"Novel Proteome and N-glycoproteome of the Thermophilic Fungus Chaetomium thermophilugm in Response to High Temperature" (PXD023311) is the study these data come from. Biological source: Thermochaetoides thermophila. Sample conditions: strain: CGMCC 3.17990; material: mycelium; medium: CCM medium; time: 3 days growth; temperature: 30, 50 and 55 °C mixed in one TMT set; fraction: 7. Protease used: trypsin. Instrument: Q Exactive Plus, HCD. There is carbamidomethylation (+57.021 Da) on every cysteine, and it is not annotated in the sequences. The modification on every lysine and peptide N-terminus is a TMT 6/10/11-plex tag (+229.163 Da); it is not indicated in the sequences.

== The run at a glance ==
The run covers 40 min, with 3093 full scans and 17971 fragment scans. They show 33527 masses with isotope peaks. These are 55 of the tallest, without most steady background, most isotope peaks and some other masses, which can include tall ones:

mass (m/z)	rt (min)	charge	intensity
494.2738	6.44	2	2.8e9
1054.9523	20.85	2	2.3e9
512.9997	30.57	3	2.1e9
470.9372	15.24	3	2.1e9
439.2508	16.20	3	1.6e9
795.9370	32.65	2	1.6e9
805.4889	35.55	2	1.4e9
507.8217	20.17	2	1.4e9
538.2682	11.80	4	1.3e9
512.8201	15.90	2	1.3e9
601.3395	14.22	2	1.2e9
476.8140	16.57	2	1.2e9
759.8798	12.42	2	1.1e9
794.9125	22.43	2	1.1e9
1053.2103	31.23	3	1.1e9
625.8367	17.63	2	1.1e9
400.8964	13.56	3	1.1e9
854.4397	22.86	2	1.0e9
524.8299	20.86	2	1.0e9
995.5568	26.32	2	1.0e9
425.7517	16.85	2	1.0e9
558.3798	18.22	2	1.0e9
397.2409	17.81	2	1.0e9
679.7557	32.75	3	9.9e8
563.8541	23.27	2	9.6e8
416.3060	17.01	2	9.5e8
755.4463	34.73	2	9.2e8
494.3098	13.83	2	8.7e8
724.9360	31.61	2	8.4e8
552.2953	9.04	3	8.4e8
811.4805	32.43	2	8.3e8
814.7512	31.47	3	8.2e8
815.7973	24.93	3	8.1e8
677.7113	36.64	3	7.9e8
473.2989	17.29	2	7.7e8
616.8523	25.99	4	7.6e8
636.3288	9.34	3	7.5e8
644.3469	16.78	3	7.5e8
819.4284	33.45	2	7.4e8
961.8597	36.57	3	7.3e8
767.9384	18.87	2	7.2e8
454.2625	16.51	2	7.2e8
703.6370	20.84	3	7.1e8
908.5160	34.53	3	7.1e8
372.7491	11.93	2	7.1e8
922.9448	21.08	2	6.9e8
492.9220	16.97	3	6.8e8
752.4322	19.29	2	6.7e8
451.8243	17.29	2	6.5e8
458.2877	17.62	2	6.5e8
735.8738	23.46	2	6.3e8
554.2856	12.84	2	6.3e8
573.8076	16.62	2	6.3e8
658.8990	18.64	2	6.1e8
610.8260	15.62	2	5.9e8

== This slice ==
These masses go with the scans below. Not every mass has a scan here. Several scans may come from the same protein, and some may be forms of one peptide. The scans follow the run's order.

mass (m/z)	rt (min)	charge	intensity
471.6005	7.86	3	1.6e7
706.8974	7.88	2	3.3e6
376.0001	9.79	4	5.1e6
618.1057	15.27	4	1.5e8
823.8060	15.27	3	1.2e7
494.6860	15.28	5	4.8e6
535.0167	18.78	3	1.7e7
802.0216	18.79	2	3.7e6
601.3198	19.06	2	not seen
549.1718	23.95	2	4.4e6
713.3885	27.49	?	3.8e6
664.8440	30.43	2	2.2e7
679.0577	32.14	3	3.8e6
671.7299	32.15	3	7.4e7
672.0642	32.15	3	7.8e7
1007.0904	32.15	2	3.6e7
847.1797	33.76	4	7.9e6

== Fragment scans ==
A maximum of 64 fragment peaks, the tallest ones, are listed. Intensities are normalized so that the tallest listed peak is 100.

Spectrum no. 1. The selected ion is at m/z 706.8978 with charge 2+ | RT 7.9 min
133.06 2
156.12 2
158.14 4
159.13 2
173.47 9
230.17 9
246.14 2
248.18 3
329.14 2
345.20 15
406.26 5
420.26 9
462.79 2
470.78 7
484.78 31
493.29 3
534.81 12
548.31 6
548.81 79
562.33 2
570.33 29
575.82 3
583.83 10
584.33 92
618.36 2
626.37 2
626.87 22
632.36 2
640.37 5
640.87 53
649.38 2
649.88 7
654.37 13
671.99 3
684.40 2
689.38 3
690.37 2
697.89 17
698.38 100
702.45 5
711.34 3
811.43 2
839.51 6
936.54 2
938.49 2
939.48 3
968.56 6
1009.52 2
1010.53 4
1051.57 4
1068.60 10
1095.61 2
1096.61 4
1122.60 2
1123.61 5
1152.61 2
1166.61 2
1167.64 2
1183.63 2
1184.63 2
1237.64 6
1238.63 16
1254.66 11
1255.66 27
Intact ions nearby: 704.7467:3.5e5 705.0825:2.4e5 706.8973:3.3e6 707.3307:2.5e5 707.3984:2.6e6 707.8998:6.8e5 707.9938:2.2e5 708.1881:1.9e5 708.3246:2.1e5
Call: DKHEQALN
Assignment confidence: firm, 99%
Other contenders: none
Peak labels: 133.06 is y1; 230.17 is whole tag; 246.14 is y2; 329.14 is internal EQA; 345.20 is b1; 484.78 is b4^2+; 548.81 is b5^2+; 575.82 is b6-NH3^2+; 584.33 is b6^2+; 632.36 is b7-NH3^2+; 640.87 is b7^2+; 697.89 is precursor-H2O^2+; 698.38 is precursor-NH3^2+; 702.45 is b2; 711.34 is y6; 839.51 is b3; 968.56 is b4; 1051.57 is y7-NH3; 1068.60 is y7; 1096.61 is b5; 1167.64 is b6

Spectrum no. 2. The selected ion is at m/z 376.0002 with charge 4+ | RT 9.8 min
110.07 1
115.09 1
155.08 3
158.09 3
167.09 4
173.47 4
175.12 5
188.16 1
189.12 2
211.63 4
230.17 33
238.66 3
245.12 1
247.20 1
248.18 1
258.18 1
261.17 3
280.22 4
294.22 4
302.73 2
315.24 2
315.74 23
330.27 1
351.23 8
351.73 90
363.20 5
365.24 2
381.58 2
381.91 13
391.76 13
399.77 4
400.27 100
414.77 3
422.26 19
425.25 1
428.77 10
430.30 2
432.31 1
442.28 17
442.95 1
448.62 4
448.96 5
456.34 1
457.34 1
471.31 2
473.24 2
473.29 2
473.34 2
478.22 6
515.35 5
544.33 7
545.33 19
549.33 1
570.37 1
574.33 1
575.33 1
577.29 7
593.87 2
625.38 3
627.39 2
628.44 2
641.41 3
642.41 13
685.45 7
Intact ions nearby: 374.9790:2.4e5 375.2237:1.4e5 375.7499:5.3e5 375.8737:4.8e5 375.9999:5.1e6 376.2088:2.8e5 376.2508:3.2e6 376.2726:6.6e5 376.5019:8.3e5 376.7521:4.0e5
Call: no reliable match

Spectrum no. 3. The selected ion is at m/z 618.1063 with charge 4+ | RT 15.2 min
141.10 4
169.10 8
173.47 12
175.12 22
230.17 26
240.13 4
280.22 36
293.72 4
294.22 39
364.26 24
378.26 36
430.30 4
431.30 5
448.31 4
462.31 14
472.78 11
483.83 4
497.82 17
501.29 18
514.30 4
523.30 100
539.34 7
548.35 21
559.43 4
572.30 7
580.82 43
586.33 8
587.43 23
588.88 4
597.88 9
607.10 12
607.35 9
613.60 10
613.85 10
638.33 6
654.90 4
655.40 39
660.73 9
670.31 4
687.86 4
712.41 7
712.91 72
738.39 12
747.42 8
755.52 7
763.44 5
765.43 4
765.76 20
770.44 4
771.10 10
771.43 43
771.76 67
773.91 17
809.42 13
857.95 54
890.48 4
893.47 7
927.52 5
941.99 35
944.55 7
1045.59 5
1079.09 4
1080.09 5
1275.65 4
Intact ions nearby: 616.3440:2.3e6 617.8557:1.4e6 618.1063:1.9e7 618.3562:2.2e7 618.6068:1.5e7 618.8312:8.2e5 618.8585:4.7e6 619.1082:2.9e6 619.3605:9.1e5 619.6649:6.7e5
Call: KPAPAATVDDTPKWER
Assignment confidence: firm, 99%
Other contenders: none
Peak labels: 141.10 is internal PA-CO; 169.10 is internal PA; 175.12 is y1; 230.17 is whole tag; 240.13 is internal APA; 294.22 is b1^2+; 378.26 is b3^2+; 462.31 is b5^2+; 472.78 is y5^2+; 497.82 is b6^2+; 514.30 is y6-H2O^2+; 523.30 is y6^2+; 539.34 is b7-H2O^2+; 548.35 is b7^2+; 559.43 is a1; 572.30 is y13^3+; 580.82 is y7^2+; 587.43 is b1; 588.88 is b8-H2O^2+; 597.88 is b8^2+; 613.60 is precursor-H2O^4+; 613.85 is precursor-NH3^4+; 638.33 is y8^2+; 655.40 is b9^2+; 660.73 is b13^3+; 687.86 is y9^2+; 712.91 is b10^2+; 738.39 is y10^2+; 755.52 is b3; 763.44 is b11^2+; 765.76 is b15^3+; 770.44 is internal PKWE; 773.91 is y11^2+; 809.42 is y12^2+; 857.95 is y13^2+; 893.47 is y14^2+; 927.52 is y5-NH3; 941.99 is y15^2+; 944.55 is y5; 1045.59 is y6; 1275.65 is y8

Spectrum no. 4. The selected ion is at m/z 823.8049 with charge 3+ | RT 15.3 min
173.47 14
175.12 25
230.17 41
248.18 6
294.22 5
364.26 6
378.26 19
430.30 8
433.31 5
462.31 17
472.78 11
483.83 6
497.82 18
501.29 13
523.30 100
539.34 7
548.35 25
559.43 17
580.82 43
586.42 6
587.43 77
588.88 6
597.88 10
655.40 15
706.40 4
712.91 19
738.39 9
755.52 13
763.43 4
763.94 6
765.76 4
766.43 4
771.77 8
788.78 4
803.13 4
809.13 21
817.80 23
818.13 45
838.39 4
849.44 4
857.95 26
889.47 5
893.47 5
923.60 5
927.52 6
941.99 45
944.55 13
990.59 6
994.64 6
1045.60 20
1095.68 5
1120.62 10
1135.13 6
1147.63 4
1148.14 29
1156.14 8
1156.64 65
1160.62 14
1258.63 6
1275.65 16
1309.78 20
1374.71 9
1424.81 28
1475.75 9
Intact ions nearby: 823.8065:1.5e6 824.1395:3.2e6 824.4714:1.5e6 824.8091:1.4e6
The same neutral mass as scan 3, in a different charge state and at about the same time. Shared peaks include that scan's y6, y6^2+, y7^2+, y8, y10^2+, y13^2+, y14^2+ and y15^2+.
Call: KPAPAATVDDTPKWER
Assignment confidence: firm, 99%
Other contenders: none
Peak labels: 175.12 is y1; 230.17 is whole tag; 294.22 is b1^2+; 378.26 is b3^2+; 462.31 is b5^2+; 472.78 is y5^2+; 497.82 is b6^2+; 523.30 is y6^2+; 539.34 is b7-H2O^2+; 548.35 is b7^2+; 559.43 is a1; 580.82 is y7^2+; 587.43 is b1; 588.88 is b8-H2O^2+; 597.88 is b8^2+; 655.40 is b9^2+; 712.91 is b10^2+; 738.39 is y10^2+; 755.52 is b3; 763.43 is b11^2+; 763.94 is b11^2+ 13C; 817.80 is precursor-H2O^3+; 818.13 is precursor-NH3^3+; 849.44 is y13-NH3^2+; 857.95 is y13^2+; 893.47 is y14^2+; 923.60 is b5; 927.52 is y5-NH3; 941.99 is y15^2+; 944.55 is y5; 990.59 is b13^2+; 994.64 is b6; 1045.60 is y6; 1095.68 is b7; 1148.14 is b15^2+; 1160.62 is y7; 1258.63 is y8-NH3; 1275.65 is y8; 1309.78 is b9; 1374.71 is y9; 1424.81 is b10; 1475.75 is y10

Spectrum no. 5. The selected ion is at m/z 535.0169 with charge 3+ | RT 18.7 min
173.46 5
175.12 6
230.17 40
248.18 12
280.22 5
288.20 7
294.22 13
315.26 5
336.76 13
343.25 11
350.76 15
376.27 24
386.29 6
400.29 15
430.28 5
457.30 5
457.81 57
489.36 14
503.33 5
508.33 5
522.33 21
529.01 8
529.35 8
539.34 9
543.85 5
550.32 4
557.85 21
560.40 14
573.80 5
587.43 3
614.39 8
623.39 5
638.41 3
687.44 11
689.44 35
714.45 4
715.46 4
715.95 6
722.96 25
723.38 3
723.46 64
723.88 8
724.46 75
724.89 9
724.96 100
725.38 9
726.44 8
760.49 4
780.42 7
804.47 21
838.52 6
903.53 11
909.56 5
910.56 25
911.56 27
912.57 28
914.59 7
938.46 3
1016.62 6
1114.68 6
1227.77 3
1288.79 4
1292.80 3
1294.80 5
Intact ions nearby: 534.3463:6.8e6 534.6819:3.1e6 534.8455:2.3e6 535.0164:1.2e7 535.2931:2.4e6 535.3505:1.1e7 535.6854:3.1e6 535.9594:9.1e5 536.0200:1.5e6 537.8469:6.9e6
Call: KIVDEALK
Assignment confidence: firm, 99%
Other contenders: none
Peak labels: 230.17 is whole tag; 294.22 is b1^2+; 350.76 is b2^2+; 376.27 is y1; 400.29 is b3^2+; 457.81 is b4^2+; 489.36 is y2; 522.33 is b5^2+; 529.01 is precursor-H2O^3+; 529.35 is precursor-H2O^3+ 13C; 557.85 is b6^2+; 560.40 is y3; 587.43 is b1; 614.39 is b7^2+; 689.44 is y4; 804.47 is y5; 903.53 is y6; 1016.62 is y7; 1114.68 is b6; 1227.77 is b7

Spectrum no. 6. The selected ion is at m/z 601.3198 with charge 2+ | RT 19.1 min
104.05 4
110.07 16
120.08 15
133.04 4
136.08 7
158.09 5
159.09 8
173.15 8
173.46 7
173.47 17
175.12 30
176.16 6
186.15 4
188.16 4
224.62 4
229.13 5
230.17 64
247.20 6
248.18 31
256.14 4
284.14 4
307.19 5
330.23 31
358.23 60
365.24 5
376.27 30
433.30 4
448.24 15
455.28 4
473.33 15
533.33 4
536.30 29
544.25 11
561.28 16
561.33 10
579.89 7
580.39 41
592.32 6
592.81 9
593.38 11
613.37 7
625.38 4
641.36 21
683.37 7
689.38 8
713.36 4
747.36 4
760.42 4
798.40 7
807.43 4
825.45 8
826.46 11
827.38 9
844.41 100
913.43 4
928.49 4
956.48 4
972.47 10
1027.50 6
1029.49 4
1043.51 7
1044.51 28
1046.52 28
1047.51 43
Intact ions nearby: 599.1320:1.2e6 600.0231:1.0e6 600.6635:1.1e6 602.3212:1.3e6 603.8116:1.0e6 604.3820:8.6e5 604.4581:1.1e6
Call: QPWPSMAR
Assignment confidence: firm, 99%
Other contenders: none
Peak labels: 104.05 is imm(M); 158.09 is y1-NH3; 159.09 is imm(W); 175.12 is y1; 229.13 is y2-NH3; 230.17 is whole tag; 330.23 is a1; 358.23 is b1; 455.28 is b2; 544.25 is y5-NH3; 561.28 is y5; 592.32 is precursor-H2O^2+; 592.81 is precursor-NH3^2+; 613.37 is a3; 641.36 is b3; 747.36 is y6; 807.43 is b5-H2O; 825.45 is b5; 827.38 is y7-NH3; 844.41 is y7; 928.49 is a6; 956.48 is b6

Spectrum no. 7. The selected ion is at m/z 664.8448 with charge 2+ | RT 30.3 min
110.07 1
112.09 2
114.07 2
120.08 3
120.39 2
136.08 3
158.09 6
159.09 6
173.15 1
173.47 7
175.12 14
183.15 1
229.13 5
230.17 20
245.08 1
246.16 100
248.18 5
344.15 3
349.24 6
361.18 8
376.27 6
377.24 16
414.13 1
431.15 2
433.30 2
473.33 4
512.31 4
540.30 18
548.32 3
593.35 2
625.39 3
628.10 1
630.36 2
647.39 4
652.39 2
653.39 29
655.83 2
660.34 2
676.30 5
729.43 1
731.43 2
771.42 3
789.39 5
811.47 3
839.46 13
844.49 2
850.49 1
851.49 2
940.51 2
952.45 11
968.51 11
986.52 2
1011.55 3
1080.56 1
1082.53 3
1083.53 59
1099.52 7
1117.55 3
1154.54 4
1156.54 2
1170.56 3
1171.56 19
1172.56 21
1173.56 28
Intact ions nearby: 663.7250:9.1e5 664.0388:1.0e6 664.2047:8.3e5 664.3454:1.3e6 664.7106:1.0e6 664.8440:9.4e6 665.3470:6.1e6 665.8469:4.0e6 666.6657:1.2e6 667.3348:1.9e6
Call: FYLWEDAR
Assignment confidence: firm, 99%
Other contenders: none
Peak labels: 112.09 is imm(R-NH3); 120.08 is imm(F); 136.08 is imm(Y); 158.09 is y1-NH3; 159.09 is imm(W); 175.12 is y1; 229.13 is y2-NH3; 230.17 is whole tag; 245.08 is internal ED; 246.16 is y2; 344.15 is y3-NH3; 349.24 is a1; 361.18 is y3; 377.24 is b1; 431.15 is internal WED; 512.31 is a2; 540.30 is b2; 625.39 is a3; 653.39 is b3; 655.83 is precursor-H2O^2+; 676.30 is y5; 789.39 is y6; 811.47 is a4; 839.46 is b4; 940.51 is a5; 952.45 is y7; 968.51 is b5; 1083.53 is b6

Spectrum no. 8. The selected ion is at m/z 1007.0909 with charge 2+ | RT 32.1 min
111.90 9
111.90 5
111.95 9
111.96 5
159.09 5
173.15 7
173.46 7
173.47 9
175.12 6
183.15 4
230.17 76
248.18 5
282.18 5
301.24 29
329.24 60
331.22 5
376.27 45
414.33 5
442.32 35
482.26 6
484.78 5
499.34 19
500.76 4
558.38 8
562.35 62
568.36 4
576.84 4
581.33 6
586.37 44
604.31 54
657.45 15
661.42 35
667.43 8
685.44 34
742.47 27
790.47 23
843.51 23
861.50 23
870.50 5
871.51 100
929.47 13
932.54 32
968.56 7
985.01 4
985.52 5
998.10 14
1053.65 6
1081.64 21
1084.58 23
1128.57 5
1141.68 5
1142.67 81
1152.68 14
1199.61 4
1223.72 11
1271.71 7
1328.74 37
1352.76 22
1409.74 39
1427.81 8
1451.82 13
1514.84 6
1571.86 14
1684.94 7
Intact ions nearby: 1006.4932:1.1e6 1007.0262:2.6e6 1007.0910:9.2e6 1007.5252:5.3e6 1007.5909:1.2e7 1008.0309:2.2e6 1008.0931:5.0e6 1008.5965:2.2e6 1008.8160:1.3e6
Call: VLGSVGEPIAAEVWK
Assignment confidence: firm, 99%
Other contenders: none
Peak labels: 159.09 is imm(W); 230.17 is whole tag; 282.18 is internal PIA; 301.24 is a1; 329.24 is b1; 376.27 is y1; 414.33 is a2; 442.32 is b2; 482.26 is internal PIAAE; 499.34 is b3; 558.38 is a4; 562.35 is y2; 568.36 is b4-H2O; 581.33 is internal PIAAEV; 586.37 is b4; 657.45 is a5; 661.42 is y3; 667.43 is b5-H2O; 685.44 is b5; 742.47 is b6; 790.47 is y4; 843.51 is a7; 861.50 is y5; 871.51 is b7; 932.54 is y6; 968.56 is b8; 1053.65 is a9; 1081.64 is b9; 1142.67 is y8; 1152.68 is b10; 1223.72 is b11; 1271.71 is y9; 1328.74 is y10; 1352.76 is b12; 1427.81 is y11; 1451.82 is b13; 1514.84 is y12; 1571.86 is y13; 1684.94 is y14
Probably mixed in: TGTDPIDAQVYTSLFR (2+), giving 175.12 is y1; 604.31 is b4; 929.47 is b7; 1084.58 is y9; 1128.57 is b9; 1199.61 is y10; 1409.74 is y12

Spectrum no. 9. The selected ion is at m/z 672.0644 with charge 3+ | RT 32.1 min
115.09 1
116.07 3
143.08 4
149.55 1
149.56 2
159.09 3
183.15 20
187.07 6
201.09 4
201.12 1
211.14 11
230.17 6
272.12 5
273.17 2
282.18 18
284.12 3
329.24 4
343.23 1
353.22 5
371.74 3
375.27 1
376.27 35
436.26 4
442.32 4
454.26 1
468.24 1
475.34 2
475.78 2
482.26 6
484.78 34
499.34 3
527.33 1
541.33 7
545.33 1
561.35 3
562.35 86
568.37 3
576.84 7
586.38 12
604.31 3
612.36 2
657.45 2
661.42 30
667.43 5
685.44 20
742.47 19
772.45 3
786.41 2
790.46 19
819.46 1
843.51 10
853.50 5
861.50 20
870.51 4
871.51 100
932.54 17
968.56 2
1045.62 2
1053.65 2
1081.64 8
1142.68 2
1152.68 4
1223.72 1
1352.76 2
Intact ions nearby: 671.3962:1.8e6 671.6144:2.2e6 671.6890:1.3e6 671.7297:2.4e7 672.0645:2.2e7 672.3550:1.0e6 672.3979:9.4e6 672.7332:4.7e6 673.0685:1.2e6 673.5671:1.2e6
Call: VLGSVGEPIAAEVWK picked at isotope +1
Assignment confidence: firm, 99%
Other contenders: none
Peak labels: 115.09 is internal AA-CO; 143.08 is internal AA; 159.09 is imm(W); 183.15 is internal PI-CO; 187.07 is internal GE; 201.09 is internal AE; 211.14 is internal PI; 230.17 is whole tag; 272.12 is internal AAE; 273.17 is y2-NH3^2+; 282.18 is internal PIA; 284.12 is internal GEP; 329.24 is b1; 353.22 is internal PIAA; 376.27 is y1; 442.32 is b2; 482.26 is internal PIAAE; 499.34 is b3; 545.33 is y2-NH3; 562.35 is y2; 568.37 is b4-H2O; 586.38 is b4; 657.45 is a5; 661.42 is y3; 667.43 is b5-H2O; 685.44 is b5; 742.47 is b6; 772.45 is y4-H2O; 790.46 is y4; 843.51 is a7; 853.50 is b7-H2O; 861.50 is y5; 871.51 is b7; 932.54 is y6; 968.56 is b8; 1045.62 is y7; 1053.65 is a9; 1081.64 is b9; 1142.68 is y8; 1152.68 is b10; 1223.72 is b11; 1352.76 is b12

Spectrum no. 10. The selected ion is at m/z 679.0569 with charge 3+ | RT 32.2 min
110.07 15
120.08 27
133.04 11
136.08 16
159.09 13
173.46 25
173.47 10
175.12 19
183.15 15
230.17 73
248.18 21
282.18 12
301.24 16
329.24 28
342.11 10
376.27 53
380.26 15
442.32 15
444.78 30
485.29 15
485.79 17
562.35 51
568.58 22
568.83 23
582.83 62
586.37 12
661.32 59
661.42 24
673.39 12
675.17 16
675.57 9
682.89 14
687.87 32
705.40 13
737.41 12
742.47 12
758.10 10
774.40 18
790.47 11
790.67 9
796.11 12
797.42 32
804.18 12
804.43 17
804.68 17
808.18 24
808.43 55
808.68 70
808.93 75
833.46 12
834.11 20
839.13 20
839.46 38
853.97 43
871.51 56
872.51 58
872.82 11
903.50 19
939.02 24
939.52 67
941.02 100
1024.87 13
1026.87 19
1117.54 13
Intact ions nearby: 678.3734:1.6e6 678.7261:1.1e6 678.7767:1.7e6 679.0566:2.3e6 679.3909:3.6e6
Call: no peptide assigned

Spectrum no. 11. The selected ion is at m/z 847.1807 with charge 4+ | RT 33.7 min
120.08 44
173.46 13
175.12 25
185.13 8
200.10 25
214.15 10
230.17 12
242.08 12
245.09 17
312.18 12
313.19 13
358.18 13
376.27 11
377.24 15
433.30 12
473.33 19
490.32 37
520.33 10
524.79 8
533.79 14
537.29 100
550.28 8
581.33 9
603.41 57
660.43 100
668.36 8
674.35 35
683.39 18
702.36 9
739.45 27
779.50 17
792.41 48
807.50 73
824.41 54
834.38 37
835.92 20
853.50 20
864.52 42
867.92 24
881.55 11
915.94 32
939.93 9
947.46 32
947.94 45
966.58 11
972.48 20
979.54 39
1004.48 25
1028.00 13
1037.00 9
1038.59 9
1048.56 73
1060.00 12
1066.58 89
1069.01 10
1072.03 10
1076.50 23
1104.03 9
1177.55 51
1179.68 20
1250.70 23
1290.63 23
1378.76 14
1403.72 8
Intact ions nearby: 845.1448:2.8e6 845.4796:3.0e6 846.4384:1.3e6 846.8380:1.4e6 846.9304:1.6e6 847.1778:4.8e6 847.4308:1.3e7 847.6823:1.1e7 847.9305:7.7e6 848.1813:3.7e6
Call: FLLGFGN(+0.98)SLAQICSPM(+15.99)LLTELCHPQHR
Assignment confidence: firm, 98%
Other contenders: none
Peak labels: 120.08 is imm(F); 175.12 is y1; 185.13 is internal LA; 200.10 is internal AQ; 230.17 is whole tag; 245.09 is internal PM(+15.99); 312.18 is y2; 313.19 is internal LAQ; 358.18 is internal PM(+15.99)L; 377.24 is b1; 490.32 is b2; 537.29 is y4; 603.41 is b3; 660.43 is b4; 674.35 is y5; 702.36 is y11^2+; 779.50 is a5; 792.41 is y13-CH4SO^2+; 807.50 is b5; 824.41 is y13^2+; 834.38 is y6; 835.92 is y14-CH4SO^2+; 864.52 is b6; 867.92 is y14^2+; 915.94 is y15-CH4SO^2+; 947.46 is y7; 947.94 is y15^2+; 972.48 is y16-CH4SO^2+; 979.54 is b7; 1004.48 is y16^2+; 1048.56 is b8-H2O; 1060.00 is y17-NH3^2+; 1066.58 is b8; 1072.03 is y18-CH4SO^2+; 1076.50 is y8; 1104.03 is y18^2+; 1177.55 is y9; 1250.70 is b10; 1290.63 is y10; 1378.76 is b11; 1403.72 is y11

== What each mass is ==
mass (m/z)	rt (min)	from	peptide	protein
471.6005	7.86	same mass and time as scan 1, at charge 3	DKHEQALN	Major facilitator superfamily (MFS) profile domain-containing protein (G0SCI1)
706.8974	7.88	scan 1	DKHEQALN	Major facilitator superfamily (MFS) profile domain-containing protein (G0SCI1)
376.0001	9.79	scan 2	unknown	-
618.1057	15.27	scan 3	KPAPAATVDDTPKWER	Major facilitator superfamily (MFS) profile domain-containing protein (G0SCI1)
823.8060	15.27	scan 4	KPAPAATVDDTPKWER	Major facilitator superfamily (MFS) profile domain-containing protein (G0SCI1)
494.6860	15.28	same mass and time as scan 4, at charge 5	KPAPAATVDDTPKWER	Major facilitator superfamily (MFS) profile domain-containing protein (G0SCI1)
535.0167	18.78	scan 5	KIVDEALK	Acetyl-coenzyme A synthetase (G0RZW2)
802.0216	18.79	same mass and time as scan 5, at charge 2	KIVDEALK	Acetyl-coenzyme A synthetase (G0RZW2)
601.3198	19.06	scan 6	QPWPSMAR	Acetyl-coenzyme A synthetase (G0RZW2)
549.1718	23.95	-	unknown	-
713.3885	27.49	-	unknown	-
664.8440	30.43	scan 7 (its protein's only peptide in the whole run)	FYLWEDAR	Large ribosomal subunit protein uL29m (G0S8F3) (rests on one peptide)
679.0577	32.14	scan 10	unknown	-
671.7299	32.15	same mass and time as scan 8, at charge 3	VLGSVGEPIAAEVWK	Acetyl-coenzyme A synthetase (G0RZW2)
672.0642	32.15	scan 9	VLGSVGEPIAAEVWK picked at isotope +1	Acetyl-coenzyme A synthetase (G0RZW2)
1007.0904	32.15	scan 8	VLGSVGEPIAAEVWK	Acetyl-coenzyme A synthetase (G0RZW2)
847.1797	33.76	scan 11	FLLGFGN(+0.98)SLAQICSPM(+15.99)LLTELCHPQHR	Major facilitator superfamily (MFS) profile domain-containing protein (G0SCI1)

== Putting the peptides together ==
- Scans 1, 3, 4 and 11: 3 peptides of Major facilitator superfamily (MFS) profile domain-containing protein (CTHT_0057310, G0SCI1, Chaetomium thermophilum). These scans cover residues 7-22, 135-161 and 227-234 of its 512 residues.
- Scans 5, 6, 8 and 9: 3 peptides of Acetyl-coenzyme A synthetase (CTHT_0004420, G0RZW2, Chaetomium thermophilum). These scans cover residues 583-590, 763-777 and 851-858 of its 1034 residues.